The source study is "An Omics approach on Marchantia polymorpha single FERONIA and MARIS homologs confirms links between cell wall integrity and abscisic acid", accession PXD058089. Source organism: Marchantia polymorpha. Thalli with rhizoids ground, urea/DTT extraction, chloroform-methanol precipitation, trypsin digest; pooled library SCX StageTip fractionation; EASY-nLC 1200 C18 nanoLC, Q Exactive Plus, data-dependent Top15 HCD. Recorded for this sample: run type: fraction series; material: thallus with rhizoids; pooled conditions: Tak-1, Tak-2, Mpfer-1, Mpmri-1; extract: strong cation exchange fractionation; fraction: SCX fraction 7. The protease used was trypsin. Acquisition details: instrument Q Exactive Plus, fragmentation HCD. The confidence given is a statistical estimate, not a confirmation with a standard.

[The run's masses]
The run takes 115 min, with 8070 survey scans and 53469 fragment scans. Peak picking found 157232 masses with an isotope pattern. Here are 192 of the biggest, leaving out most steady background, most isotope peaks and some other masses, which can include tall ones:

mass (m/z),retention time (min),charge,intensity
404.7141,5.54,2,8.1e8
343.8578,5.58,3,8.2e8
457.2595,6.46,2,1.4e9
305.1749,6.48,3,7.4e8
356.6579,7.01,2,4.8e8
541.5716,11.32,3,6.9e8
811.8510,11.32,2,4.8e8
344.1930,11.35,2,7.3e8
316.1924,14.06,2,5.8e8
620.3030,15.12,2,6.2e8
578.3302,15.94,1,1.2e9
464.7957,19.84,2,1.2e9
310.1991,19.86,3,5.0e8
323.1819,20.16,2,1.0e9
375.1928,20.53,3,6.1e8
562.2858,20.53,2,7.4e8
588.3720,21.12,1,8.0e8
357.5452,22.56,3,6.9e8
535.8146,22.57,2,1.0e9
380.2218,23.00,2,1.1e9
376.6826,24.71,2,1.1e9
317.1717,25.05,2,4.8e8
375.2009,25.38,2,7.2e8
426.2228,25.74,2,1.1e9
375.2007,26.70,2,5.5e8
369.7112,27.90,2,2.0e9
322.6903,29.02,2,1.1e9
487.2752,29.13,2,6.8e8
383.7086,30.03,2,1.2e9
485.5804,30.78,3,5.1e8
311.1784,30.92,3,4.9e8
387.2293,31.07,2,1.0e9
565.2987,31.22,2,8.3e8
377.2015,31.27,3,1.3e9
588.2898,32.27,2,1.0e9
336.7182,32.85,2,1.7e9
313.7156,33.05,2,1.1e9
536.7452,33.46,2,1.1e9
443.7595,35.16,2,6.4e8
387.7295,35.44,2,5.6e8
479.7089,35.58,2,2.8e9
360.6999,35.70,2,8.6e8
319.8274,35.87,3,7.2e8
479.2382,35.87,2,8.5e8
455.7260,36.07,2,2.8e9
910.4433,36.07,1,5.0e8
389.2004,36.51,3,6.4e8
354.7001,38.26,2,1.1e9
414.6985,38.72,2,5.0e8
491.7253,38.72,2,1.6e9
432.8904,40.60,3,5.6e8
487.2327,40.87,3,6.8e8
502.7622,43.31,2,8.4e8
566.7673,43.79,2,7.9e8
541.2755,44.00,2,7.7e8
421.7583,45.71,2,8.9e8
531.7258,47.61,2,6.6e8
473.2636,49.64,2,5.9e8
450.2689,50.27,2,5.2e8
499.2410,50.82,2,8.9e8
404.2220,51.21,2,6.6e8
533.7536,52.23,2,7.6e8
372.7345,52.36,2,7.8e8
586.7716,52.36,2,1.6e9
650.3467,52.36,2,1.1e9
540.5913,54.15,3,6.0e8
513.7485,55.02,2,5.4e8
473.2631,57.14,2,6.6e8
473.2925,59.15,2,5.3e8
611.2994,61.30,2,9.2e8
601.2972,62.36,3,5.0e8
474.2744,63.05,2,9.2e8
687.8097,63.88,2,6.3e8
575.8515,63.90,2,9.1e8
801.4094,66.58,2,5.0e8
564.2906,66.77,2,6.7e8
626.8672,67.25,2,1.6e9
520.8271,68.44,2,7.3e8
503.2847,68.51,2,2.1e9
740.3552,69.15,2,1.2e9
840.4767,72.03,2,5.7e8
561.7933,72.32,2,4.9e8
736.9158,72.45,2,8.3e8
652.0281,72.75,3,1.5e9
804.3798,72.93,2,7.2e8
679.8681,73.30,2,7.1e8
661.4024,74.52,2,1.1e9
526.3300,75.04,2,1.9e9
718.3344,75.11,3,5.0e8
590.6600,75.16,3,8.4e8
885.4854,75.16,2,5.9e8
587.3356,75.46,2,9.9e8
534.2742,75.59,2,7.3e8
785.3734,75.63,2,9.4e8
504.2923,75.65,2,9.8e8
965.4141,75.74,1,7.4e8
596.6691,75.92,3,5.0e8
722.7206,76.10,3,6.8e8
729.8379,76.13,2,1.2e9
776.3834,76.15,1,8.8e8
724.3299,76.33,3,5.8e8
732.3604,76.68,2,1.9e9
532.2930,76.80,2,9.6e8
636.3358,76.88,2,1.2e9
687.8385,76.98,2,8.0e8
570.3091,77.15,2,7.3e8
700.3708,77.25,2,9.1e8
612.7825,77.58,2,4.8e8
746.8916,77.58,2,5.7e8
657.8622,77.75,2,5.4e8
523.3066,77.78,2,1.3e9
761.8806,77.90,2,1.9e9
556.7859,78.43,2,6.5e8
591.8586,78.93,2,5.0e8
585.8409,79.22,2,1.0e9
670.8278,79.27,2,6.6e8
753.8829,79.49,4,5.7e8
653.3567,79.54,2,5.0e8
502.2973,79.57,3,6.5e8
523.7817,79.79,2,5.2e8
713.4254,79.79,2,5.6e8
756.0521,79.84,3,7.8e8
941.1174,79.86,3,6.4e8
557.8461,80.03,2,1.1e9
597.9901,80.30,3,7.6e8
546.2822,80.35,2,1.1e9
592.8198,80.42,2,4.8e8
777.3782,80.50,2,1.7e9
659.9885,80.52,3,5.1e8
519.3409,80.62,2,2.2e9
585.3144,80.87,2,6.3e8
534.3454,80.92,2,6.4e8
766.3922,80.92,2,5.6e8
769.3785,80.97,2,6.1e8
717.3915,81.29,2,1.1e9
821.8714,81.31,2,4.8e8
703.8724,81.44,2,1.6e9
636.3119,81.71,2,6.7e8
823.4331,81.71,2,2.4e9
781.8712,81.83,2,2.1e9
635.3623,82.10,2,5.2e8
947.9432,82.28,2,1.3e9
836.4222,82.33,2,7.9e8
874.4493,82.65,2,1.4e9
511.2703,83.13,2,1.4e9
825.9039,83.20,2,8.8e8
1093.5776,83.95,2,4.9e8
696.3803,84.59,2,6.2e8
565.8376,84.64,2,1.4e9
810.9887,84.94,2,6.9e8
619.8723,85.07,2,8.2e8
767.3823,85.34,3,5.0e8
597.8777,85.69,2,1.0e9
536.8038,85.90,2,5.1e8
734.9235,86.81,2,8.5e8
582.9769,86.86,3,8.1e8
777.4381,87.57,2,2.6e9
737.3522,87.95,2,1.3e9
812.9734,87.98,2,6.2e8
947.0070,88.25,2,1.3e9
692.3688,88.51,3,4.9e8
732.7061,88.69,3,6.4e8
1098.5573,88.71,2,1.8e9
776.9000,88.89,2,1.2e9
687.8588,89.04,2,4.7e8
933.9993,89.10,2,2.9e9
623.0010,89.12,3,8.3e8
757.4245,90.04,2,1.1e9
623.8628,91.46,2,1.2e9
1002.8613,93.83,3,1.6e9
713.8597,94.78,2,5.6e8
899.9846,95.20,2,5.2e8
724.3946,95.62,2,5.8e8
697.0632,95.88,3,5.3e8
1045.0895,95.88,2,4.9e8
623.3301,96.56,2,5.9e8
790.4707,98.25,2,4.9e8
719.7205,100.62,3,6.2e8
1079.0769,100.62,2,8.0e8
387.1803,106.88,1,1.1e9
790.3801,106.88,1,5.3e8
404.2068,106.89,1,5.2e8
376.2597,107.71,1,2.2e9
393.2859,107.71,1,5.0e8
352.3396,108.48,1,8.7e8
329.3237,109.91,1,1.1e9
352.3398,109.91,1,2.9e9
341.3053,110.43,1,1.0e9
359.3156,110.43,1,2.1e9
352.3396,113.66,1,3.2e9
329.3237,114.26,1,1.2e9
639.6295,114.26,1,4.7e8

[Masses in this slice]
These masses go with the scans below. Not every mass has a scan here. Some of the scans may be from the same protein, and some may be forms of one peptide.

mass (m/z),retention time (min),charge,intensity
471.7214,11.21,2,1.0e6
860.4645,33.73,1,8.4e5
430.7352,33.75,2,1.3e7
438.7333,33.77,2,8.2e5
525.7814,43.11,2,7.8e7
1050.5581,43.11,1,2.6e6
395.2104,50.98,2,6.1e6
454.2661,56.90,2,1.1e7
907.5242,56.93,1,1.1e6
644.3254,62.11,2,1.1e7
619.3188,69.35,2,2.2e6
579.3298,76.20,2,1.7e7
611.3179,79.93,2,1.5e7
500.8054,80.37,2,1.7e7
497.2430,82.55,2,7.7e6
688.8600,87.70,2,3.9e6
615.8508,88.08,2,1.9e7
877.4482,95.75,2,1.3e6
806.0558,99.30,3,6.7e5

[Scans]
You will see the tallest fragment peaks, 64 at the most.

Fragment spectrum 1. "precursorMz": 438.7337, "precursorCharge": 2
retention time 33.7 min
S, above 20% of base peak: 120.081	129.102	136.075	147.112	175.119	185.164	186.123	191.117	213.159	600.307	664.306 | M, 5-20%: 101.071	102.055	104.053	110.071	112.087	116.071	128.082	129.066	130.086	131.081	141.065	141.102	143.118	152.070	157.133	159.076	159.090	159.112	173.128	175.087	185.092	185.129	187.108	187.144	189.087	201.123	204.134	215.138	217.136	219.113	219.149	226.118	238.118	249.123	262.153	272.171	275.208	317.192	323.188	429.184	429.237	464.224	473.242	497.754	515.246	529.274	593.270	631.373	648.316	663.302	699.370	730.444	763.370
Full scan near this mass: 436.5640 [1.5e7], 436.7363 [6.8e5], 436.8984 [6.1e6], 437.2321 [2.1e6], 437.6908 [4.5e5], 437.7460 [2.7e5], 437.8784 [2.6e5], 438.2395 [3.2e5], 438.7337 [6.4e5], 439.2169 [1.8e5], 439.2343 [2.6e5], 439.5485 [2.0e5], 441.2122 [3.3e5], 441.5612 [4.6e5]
Sequence: LVAEM[Oxidation]AAR
Probability correct: 99%
Labelled peaks:
185.164: a2
664.306: y6
600.307: y6-CH4SO
175.119: y1
213.159: b2
102.055: imm E
593.270: y5
763.370: y7
529.274: y5-CH4SO
104.053: imm M
112.087: imm R-NH3
317.192: y3
464.224: y4

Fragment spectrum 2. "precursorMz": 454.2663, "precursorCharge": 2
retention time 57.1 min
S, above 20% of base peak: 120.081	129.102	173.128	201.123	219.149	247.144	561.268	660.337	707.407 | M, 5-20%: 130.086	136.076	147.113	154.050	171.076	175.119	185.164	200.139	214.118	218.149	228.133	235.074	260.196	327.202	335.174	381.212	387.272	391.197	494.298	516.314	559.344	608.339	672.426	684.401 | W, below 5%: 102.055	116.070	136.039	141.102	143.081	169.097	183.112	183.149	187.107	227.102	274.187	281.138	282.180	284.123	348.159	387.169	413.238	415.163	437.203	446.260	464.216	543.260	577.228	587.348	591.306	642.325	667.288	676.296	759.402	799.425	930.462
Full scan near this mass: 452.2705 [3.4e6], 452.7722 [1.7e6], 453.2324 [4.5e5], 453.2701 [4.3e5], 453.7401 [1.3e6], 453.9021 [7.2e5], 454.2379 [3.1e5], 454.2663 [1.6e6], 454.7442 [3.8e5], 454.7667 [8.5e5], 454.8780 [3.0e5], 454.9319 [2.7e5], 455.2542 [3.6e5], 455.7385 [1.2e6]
Sequence: SLVNLYAK
Probability correct: 99%
Labelled peaks:
173.128: a2
707.407: y6
201.123: b2
129.102: y1-H2O
147.113: y1
608.339: y5
200.139: y2-H2O
381.212: y3
327.202: LVN internal
136.076: imm Y
130.086: y1-NH3
218.149: y2
391.197: NLY internal
494.298: y4
183.112: b2-H2O
282.180: b3-H2O
Another precursor seems to contribute: VSDKMDPAELVR (3+, m/z 453.90): y1 175.119, b2 187.107, y2 274.187, y3 387.272, y4 516.314, b5 561.268, y5 587.348, b6 676.296, y6 684.401, y7 799.425

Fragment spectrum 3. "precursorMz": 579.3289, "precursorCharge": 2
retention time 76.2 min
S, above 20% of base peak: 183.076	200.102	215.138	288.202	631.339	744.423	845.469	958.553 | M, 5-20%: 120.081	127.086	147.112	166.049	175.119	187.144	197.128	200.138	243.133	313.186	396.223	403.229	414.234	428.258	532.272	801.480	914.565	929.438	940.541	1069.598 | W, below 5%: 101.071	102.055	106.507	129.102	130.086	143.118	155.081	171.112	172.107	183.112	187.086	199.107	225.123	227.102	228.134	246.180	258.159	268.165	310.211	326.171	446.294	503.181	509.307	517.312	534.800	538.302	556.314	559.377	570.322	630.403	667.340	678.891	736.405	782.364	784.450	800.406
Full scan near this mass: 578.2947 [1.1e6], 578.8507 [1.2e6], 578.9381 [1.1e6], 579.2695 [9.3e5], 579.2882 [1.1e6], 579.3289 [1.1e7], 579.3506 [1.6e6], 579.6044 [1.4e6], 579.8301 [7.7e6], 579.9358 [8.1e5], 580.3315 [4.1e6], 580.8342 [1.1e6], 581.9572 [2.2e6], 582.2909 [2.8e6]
Sequence: AQLTLVEDLR
Probability correct: 99%
Labelled peaks:
200.102: b2
958.553: y8
845.469: y7
288.202: y2
183.076: b2-NH3
744.423: y6
215.138: LT internal
631.339: y5
532.272: y4
175.119: y1
197.128: LT-H2O internal
313.186: b3
403.229: y3
187.144: LT-CO internal
940.541: y8-H2O
396.223: b4-H2O
414.234: b4
101.071: imm Q
534.800: y9-H2O²⁺
172.107: a2
102.055: imm E
509.307: b5-H2O
570.322: precursor-H2O²⁺
Another precursor seems to contribute: EILGNALTVVK (2+, m/z 578.85): y1 147.112, b2 243.133, y2 246.180, y4 446.294, y5 559.377, y8 801.480, y9 914.565

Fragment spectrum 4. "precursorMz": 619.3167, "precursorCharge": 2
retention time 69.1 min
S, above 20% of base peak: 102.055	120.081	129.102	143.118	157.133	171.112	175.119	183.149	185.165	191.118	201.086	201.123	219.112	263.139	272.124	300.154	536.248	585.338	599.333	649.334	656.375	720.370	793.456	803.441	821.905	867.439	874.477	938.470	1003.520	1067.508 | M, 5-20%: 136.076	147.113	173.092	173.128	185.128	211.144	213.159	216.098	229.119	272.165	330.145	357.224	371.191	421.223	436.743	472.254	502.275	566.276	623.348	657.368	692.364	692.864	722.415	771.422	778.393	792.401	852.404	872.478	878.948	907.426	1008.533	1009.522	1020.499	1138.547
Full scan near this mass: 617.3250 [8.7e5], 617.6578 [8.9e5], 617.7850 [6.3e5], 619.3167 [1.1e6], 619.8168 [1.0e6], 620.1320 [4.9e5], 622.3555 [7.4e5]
Sequence: VAEAFALDM[Oxidation]VR
Probability correct: 99%
Labelled peaks:
171.112: b2
720.370: y6
867.439: y7
120.081: imm F
649.334: y5
143.118: a2
803.441: y7-CH4SO
656.375: y6-CH4SO
300.154: b3
175.119: y1
201.086: AE internal
536.248: y4
201.123: LD-CO internal
938.470: y8
219.112: AF internal
874.477: y8-CH4SO
191.118: AF-CO internal
1067.508: y9
1003.520: y9-CH4SO
272.124: AEA internal
157.133: AL-CO internal
102.055: imm E
185.128: AL internal
371.191: b4
272.165: a3
472.254: y4-CH4SO
229.119: LD internal
1138.547: y10
173.092: AE-CO internal
357.224: y3-CH4SO
421.223: y3

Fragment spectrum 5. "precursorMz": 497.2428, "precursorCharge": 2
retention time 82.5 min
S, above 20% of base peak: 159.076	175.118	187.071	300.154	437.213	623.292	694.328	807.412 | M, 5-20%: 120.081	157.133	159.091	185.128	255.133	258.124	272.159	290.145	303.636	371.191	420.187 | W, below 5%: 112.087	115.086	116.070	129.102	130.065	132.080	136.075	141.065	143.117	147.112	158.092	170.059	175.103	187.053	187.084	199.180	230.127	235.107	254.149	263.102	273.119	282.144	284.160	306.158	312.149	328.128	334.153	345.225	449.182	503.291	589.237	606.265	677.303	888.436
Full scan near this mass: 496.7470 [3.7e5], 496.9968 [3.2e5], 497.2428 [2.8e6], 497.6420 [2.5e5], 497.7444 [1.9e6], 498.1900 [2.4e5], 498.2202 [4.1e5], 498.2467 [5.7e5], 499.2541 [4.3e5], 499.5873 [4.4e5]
Sequence: DALAWFDR
Probability correct: 99%
Labelled peaks:
694.328: y5
623.292: y4
187.071: b2
159.076: a2
175.118: y1
300.154: b3
807.412: y6
437.213: y3
157.133: AL-CO internal
185.128: AL internal
159.091: imm W
120.081: imm F
303.636: y4-NH3²⁺
272.159: a3
420.187: y3-NH3
258.124: AW internal
371.191: b4
290.145: y2
235.107: FD-CO internal
273.119: y2-NH3
606.265: y4-NH3
263.102: FD internal
158.092: y1-NH3
282.144: b3-H2O
306.158: WF-CO internal
312.149: y4²⁺
230.127: AW-CO internal
677.303: y5-NH3
112.087: imm R-NH3
334.153: WF internal
449.182: WFD internal

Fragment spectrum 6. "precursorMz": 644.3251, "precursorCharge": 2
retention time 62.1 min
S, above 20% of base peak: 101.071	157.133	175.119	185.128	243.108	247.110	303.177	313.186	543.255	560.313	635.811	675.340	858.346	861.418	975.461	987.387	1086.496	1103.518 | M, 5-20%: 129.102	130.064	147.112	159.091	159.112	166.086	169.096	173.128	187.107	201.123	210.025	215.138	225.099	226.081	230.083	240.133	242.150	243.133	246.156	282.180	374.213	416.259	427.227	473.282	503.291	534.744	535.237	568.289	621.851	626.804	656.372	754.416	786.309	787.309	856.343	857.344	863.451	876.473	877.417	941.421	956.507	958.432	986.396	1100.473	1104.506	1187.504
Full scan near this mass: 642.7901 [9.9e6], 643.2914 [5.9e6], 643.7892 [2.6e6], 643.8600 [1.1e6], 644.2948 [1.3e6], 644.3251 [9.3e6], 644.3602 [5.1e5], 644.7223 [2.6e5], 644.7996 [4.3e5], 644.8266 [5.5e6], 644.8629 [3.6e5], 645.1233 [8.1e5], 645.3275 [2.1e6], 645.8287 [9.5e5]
Sequence: ALQNWDGSLGAR
Probability correct: 99%
Labelled peaks:
975.461: y9
560.313: y6
675.340: y7
157.133: a2
101.071: imm Q
861.418: y8
543.255: y10-H2O²⁺
185.128: b2
303.177: y3
1103.518: y10
635.811: precursor-NH3²⁺
243.108: QN internal
1086.496: y10-NH3
175.119: y1
313.186: b3
159.091: imm W
173.128: SL-CO internal
958.432: y9-NH3
242.150: LQ internal
246.156: y2
503.291: y5
416.259: y4
201.123: SL internal
427.227: b4

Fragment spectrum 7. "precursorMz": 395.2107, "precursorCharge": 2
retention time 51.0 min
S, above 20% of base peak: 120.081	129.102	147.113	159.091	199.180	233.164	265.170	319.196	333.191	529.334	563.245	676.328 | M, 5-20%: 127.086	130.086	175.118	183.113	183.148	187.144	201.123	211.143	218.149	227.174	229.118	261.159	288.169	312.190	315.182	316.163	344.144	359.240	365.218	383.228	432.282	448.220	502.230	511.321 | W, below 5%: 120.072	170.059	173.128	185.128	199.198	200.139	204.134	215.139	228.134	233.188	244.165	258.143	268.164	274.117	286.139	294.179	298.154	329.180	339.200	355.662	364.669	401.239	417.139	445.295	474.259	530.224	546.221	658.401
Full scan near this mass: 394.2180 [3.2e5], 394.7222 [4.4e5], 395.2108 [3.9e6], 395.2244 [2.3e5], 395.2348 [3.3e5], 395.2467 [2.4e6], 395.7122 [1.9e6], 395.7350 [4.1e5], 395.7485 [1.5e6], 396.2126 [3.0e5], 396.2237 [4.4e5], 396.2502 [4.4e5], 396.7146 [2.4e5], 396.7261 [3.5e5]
Sequence: unidentified

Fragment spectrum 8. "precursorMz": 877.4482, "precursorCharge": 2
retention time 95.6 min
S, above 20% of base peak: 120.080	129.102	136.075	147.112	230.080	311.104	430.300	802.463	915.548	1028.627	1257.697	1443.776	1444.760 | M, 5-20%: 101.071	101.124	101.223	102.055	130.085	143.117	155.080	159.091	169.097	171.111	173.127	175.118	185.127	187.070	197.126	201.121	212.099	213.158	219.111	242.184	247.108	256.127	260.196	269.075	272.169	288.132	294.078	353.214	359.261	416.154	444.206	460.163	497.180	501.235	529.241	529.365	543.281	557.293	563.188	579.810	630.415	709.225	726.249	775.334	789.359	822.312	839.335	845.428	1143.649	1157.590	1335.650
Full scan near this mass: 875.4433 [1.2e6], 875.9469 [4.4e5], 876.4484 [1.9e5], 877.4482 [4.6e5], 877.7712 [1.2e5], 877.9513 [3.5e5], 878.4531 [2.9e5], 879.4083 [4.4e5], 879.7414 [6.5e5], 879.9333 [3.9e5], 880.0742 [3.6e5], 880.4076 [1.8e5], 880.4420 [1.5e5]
Sequence: YM[Oxidation]WNDIIGDTVAVLK
Probability correct: 99%
Labelled peaks:
311.104: b2
915.548: y9
1443.776: y13
802.463: y8
136.075: imm Y
1257.697: y12
129.102: y1-H2O
1028.627: y10
147.112: y1
430.300: y4
1143.649: y11
260.196: y2
159.091: imm W
416.154: WND internal
630.415: y6
201.121: TV internal
497.180: b3
247.108: b2-CH4SO
726.249: b5
130.085: y1-NH3
359.261: y3
171.111: IG internal
839.335: b6
822.312: b6-NH3
709.225: b5-NH3
173.127: TV-CO internal
775.334: b6-CH4SO
529.365: y5
242.184: y2-H2O
529.241: WNDI internal
143.117: IG-CO internal
563.188: M[Oxidation]WND internal
213.158: VL internal

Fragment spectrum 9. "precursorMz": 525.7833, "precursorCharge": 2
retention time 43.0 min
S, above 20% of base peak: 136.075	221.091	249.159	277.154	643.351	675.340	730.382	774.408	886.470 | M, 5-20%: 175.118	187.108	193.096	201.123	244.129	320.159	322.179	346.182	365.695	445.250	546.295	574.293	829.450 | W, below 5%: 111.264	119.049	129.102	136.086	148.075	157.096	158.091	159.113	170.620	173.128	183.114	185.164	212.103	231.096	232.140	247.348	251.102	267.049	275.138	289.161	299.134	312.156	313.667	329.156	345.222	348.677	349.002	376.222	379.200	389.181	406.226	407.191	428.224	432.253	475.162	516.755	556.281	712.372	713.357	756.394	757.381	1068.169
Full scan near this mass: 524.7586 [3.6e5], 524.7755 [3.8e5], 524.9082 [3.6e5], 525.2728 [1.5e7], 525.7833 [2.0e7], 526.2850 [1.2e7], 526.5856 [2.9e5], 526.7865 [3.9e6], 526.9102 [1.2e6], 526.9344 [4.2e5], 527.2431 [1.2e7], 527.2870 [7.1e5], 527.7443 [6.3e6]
Sequence: YIVTEVGNR
Probability correct: 99%
Labelled peaks:
136.075: imm Y
774.408: y7
249.159: a2
675.340: y6
277.154: b2
574.293: y5
445.250: y4
346.182: y3
201.123: VT internal
175.118: y1
757.381: y7-NH3
157.096: VG internal
129.102: VG-CO internal
376.222: b3
173.128: VT-CO internal
756.394: y7-H2O
329.156: y3-NH3
183.114: VT-H2O internal
556.281: y5-H2O
428.224: y4-NH3
231.096: TE internal
289.161: y2
158.091: y1-NH3

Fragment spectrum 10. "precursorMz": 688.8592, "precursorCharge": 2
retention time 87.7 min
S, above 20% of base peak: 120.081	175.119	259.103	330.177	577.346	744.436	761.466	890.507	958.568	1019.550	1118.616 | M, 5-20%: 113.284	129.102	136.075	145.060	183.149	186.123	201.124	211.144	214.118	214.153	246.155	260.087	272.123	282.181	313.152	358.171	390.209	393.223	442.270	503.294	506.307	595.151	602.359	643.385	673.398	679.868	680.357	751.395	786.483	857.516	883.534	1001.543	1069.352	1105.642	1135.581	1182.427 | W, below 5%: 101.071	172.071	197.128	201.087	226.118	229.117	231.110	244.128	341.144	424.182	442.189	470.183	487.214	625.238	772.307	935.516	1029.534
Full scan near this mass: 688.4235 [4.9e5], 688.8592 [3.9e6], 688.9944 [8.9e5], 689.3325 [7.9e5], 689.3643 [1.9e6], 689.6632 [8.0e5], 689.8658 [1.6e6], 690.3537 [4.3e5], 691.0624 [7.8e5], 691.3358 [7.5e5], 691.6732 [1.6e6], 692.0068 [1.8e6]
Sequence: SGNVEEALALFAR
Probability correct: 99%
Labelled peaks:
1019.550: y9
259.103: b3
890.507: y8
761.466: y7
577.346: y5
744.436: y7-NH3
175.119: y1
1118.616: y10
330.177: a4
120.081: imm F
358.171: b4
673.398: y6-NH3
506.307: y4
393.223: y3
186.123: NV-CO internal
145.060: b2
1001.543: y9-H2O
246.155: y2
201.124: VE-CO internal
214.118: NV internal
201.087: EA internal
231.110: a3
470.183: b5-NH3
341.144: b4-NH3
172.071: GN internal
487.214: b5
229.117: VE internal

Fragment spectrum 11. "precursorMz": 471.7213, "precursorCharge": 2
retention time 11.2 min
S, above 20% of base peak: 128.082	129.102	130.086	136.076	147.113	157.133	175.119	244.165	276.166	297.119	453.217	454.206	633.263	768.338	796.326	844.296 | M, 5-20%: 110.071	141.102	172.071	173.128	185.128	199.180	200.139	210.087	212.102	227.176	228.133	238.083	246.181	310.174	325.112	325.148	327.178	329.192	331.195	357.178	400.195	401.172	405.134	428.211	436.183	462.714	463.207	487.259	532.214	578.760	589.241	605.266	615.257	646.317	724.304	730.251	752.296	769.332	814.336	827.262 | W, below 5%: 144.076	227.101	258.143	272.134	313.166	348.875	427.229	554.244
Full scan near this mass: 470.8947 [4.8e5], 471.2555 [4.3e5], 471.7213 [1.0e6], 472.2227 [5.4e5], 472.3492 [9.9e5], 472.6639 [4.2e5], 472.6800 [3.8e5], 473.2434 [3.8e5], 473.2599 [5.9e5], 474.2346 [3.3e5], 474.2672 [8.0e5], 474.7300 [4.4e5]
Sequence: RDEMTYK
Probability correct: 95%
Labelled peaks:
129.102: y1-H2O
147.113: y1
136.076: imm Y
130.086: y1-NH3
633.263: b5
796.326: b6
615.257: b5-H2O
605.266: a5
310.174: y2
532.214: b4
463.207: precursor-NH3²⁺
401.172: b3
462.714: precursor-H2O²⁺
272.134: b2

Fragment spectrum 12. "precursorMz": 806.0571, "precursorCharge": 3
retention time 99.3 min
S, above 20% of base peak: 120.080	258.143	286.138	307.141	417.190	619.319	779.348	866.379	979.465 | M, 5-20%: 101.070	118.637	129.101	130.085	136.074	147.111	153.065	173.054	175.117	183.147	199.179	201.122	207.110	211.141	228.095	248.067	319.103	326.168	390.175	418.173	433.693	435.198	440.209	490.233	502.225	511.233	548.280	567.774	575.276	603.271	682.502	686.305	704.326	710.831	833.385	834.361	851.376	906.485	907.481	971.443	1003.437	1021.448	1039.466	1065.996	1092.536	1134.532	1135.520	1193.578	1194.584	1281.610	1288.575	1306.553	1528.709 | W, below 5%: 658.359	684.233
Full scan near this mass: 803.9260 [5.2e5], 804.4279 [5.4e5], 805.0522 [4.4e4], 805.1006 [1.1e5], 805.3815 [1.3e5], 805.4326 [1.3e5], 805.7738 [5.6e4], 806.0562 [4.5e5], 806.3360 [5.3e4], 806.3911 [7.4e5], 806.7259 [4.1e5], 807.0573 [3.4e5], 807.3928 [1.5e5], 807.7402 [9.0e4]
Sequence: DGLPLDNYTFSTLISC[Carbamidomethyl]ALQC[Carbamidomethyl]K
Probability correct: 99%
Labelled peaks:
866.379: y7
979.465: y8
307.141: y2
120.080: imm F
417.190: y3-H2O
286.138: b3
779.348: y6
258.143: a3
619.319: y5
548.280: y4
418.173: y3-NH3
435.198: y3
147.111: y1
326.168: PLD internal
1065.996: y18²⁺
1092.536: y9
183.147: LP-CO internal
211.141: LP internal
173.054: b2
248.067: SC[Carbamidomethyl] internal
603.271: PLDNY internal
129.101: y1-H2O
319.103: SC[Carbamidomethyl]A internal
201.122: IS internal
136.074: imm Y
440.209: PLDN internal
433.693: y7²⁺
130.085: y1-NH3
101.070: imm Q
490.233: y8²⁺
390.175: y6²⁺
971.443: b9-H2O

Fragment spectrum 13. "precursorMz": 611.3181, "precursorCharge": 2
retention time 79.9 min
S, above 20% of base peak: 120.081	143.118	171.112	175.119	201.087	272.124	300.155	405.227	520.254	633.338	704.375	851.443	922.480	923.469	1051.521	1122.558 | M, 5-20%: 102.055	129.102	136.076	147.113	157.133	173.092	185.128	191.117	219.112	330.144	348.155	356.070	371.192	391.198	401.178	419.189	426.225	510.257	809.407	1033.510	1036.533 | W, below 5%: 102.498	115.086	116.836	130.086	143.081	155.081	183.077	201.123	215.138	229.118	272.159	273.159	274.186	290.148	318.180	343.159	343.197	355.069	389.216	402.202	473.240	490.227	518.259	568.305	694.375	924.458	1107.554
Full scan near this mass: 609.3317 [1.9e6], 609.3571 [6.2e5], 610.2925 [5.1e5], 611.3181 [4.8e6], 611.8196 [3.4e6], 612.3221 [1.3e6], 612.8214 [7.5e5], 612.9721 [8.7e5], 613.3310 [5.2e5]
Relative to scan 4, the neutral mass is about 16.00 Da lighter. Recurring here: that scan's b2, b3, b4 and y1. Shifted by that mass: scan 4's y3 to 405.227, y4 to 520.254, y5 to 633.338, y6 to 704.375, y7 to 851.443.
Sequence: VAEAFALDMVR
Probability correct: 99%
Labelled peaks:
851.443: y7
171.112: b2
704.375: y6
922.480: y8
143.118: a2
1051.521: y9
633.338: y5
300.155: b3
520.254: y4
201.087: AE internal
405.227: y3
120.081: imm F
272.124: AEA internal
1122.558: y10
175.119: y1
371.192: b4
102.055: imm E
173.092: AE-CO internal
219.112: AF internal
330.144: EAF-H2O internal
191.117: AF-CO internal
419.189: AEAF internal
1033.510: y9-H2O
348.155: EAF internal
426.225: y7²⁺
274.186: y2
290.148: AFA internal
183.077: AE-H2O internal
272.159: a3
518.259: b5
343.197: a4
229.118: LD internal
201.123: LD-CO internal
Another precursor seems to contribute: LALNDALTFDK (2+, m/z 610.83): y1 147.113, b2 185.128, y4 510.257, y6 694.375, y7 809.407, y9 1036.533

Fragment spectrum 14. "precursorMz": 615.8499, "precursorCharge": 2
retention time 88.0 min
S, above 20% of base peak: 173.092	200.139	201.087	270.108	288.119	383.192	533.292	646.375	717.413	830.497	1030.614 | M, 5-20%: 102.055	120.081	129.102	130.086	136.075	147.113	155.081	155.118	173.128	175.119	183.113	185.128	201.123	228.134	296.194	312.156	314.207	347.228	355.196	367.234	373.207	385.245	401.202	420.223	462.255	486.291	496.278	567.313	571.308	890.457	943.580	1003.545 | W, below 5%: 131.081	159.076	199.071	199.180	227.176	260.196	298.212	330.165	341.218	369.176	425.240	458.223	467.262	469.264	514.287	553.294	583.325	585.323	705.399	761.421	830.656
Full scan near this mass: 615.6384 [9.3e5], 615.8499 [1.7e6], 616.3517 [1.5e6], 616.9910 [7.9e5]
Sequence: AESLLALADSLK
Probability correct: 99%
Labelled peaks:
717.413: y7
830.497: y8
201.087: b2
173.092: a2
1030.614: y10
646.375: y6
270.108: b3-H2O
288.119: b3
533.292: y5
383.192: b4-H2O
347.228: y3
173.128: SL-CO internal
201.123: SL internal
462.255: y4
102.055: imm E
147.113: y1
943.580: y9
401.202: b4
314.207: SLL internal
385.245: SLLA internal
185.128: LA internal
496.278: b5-H2O
296.194: SLL-H2O internal
129.102: y1-H2O
312.156: ESL-H2O internal
183.113: SL-H2O internal
373.207: a4
130.086: y1-NH3
567.313: b6-H2O
486.291: a5
199.180: LL-CO internal
260.196: y2
514.287: b5
227.176: LL internal
330.165: ESL internal
298.212: LLA internal
585.323: b6

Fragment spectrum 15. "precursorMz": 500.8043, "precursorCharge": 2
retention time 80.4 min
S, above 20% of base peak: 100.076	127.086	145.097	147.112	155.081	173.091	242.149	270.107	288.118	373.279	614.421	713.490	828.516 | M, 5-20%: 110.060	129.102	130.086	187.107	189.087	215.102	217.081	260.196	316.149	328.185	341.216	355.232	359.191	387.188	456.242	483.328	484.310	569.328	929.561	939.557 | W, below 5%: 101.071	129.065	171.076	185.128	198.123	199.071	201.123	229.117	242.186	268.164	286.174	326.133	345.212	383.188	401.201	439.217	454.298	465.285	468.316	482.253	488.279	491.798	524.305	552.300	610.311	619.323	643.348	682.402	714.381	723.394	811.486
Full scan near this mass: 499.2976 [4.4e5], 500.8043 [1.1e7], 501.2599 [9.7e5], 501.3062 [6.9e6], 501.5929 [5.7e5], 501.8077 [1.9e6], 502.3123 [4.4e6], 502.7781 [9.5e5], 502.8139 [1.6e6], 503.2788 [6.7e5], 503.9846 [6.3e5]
Sequence: ATDVLQLLK
Probability correct: 99%
Labelled peaks:
828.516: y7
145.097: a2
614.421: y5
173.091: b2
713.490: y6
270.107: b3-H2O
147.112: y1
288.118: b3
155.081: b2-H2O
242.149: LQ internal
373.279: y3
355.232: LQL internal
456.242: DVLQ internal
260.196: y2
187.107: DV-CO internal
217.081: TD internal
130.086: y1-NH3
929.561: y8
484.310: y4-NH3
328.185: DVL internal
215.102: DV internal
359.191: a4
129.102: y1-H2O
316.149: TDV internal
387.188: b4
483.328: y4-H2O
341.216: VLQ internal
189.087: TD-CO internal
491.798: precursor-H2O²⁺
199.071: TD-H2O internal
454.298: VLQL internal
101.071: imm Q
468.316: LQLL internal
723.394: b7-H2O
465.285: y8²⁺
242.186: y2-H2O
811.486: y7-NH3
610.311: b6-H2O

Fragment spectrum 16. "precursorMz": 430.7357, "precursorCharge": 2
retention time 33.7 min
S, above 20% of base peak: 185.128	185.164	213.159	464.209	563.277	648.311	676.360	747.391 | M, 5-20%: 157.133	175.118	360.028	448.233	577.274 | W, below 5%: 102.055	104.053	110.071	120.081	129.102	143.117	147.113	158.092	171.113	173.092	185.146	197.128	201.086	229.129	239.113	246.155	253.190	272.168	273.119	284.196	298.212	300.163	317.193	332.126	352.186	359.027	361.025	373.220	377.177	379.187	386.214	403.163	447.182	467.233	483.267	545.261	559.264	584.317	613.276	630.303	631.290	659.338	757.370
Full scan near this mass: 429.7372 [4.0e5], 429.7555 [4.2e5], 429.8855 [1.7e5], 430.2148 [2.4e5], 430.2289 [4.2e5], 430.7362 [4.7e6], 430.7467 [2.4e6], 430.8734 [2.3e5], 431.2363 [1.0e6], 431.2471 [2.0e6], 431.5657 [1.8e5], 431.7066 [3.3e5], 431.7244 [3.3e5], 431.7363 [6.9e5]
Compared with scan 1, the neutral mass is about 16.00 Da lighter. Recurring here: that scan's b2, y1 and y3. Moved by the same mass: that scan's y4 to 448.233, y5 to 577.274, y6 to 648.311.
Sequence: LVAEMAAR
Probability correct: 99%
Labelled peaks:
648.311: y6
185.164: a2
213.159: b2
175.118: y1
448.233: y4
577.274: y5
201.086: AE internal
317.193: y3
173.092: AE-CO internal
158.092: y1-NH3
284.196: b3
332.126: AEM internal
229.129: y2-NH3
143.117: VA-CO internal
171.113: VA internal
246.155: y2
300.163: y3-NH3
403.163: AEMA internal
630.303: y6-H2O
631.290: y6-NH3
102.055: imm E
104.053: imm M
559.264: y5-H2O
Another precursor seems to contribute: IAIVSSDR (2+, m/z 430.75): b2 185.128, b3 298.212, y3 377.177, y4 464.209, y5 563.277, y6 676.360

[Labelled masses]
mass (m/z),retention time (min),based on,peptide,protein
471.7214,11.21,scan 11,RDEMTYK,Smr domain-containing protein (A0AAF6AMY9)
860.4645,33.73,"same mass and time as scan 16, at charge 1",LVAEMAAR,Smr domain-containing protein (A0AAF6AMY9)
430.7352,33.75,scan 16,LVAEMAAR,Smr domain-containing protein (A0AAF6AMY9)
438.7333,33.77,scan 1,LVAEM[Oxidation]AAR,Smr domain-containing protein (A0AAF6AMY9)
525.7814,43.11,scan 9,YIVTEVGNR,AB hydrolase-1 domain-containing protein (A0AAF6ANC1)
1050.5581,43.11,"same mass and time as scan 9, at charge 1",YIVTEVGNR,AB hydrolase-1 domain-containing protein (A0AAF6ANC1)
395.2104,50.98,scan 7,unassigned,-
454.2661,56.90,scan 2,SLVNLYAK,Smr domain-containing protein (A0AAF6AMY9)
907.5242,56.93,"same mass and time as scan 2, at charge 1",SLVNLYAK,Smr domain-containing protein (A0AAF6AMY9)
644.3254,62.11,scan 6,ALQNWDGSLGAR,Smr domain-containing protein (A0AAF6AMY9)
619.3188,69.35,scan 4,VAEAFALDM[Oxidation]VR,Smr domain-containing protein (A0AAF6AMY9)
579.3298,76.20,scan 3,AQLTLVEDLR,a variant or close relative of AB hydrolase-1 domain-containing protein (A0AAF6ANC1)
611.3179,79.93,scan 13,VAEAFALDMVR,Smr domain-containing protein (A0AAF6AMY9)
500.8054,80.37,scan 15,ATDVLQLLK,Smr domain-containing protein (A0AAF6AMY9)
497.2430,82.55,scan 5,DALAWFDR,Smr domain-containing protein (A0AAF6AMY9)
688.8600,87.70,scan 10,SGNVEEALALFAR,Smr domain-containing protein (A0AAF6AMY9)
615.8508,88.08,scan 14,AESLLALADSLK,Smr domain-containing protein (A0AAF6AMY9)
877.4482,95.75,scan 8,YM[Oxidation]WNDIIGDTVAVLK,AB hydrolase-1 domain-containing protein (A0AAF6ANC1)
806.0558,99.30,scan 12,DGLPLDNYTFSTLISC[Carbamidomethyl]ALQC[Carbamidomethyl]K,Smr domain-containing protein (A0AAF6AMY9)

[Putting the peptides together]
- Scans 1, 2, 4, 5, 6, 10, 11, 12, 13, 14, 15 and 16: 10 peptides of Smr domain-containing protein (Mp_1g08510, A0AAF6AMY9). These scans cover residues 174-182, 195-206, 254-285, 289-296, 424-436, 468-475, 479-493 and 637-648 of its 769 residues.
- Scans 3, 8 and 9: 3 peptides of AB hydrolase-1 domain-containing protein (Mp_1g09640, A0AAF6ANC1) or of its close relatives.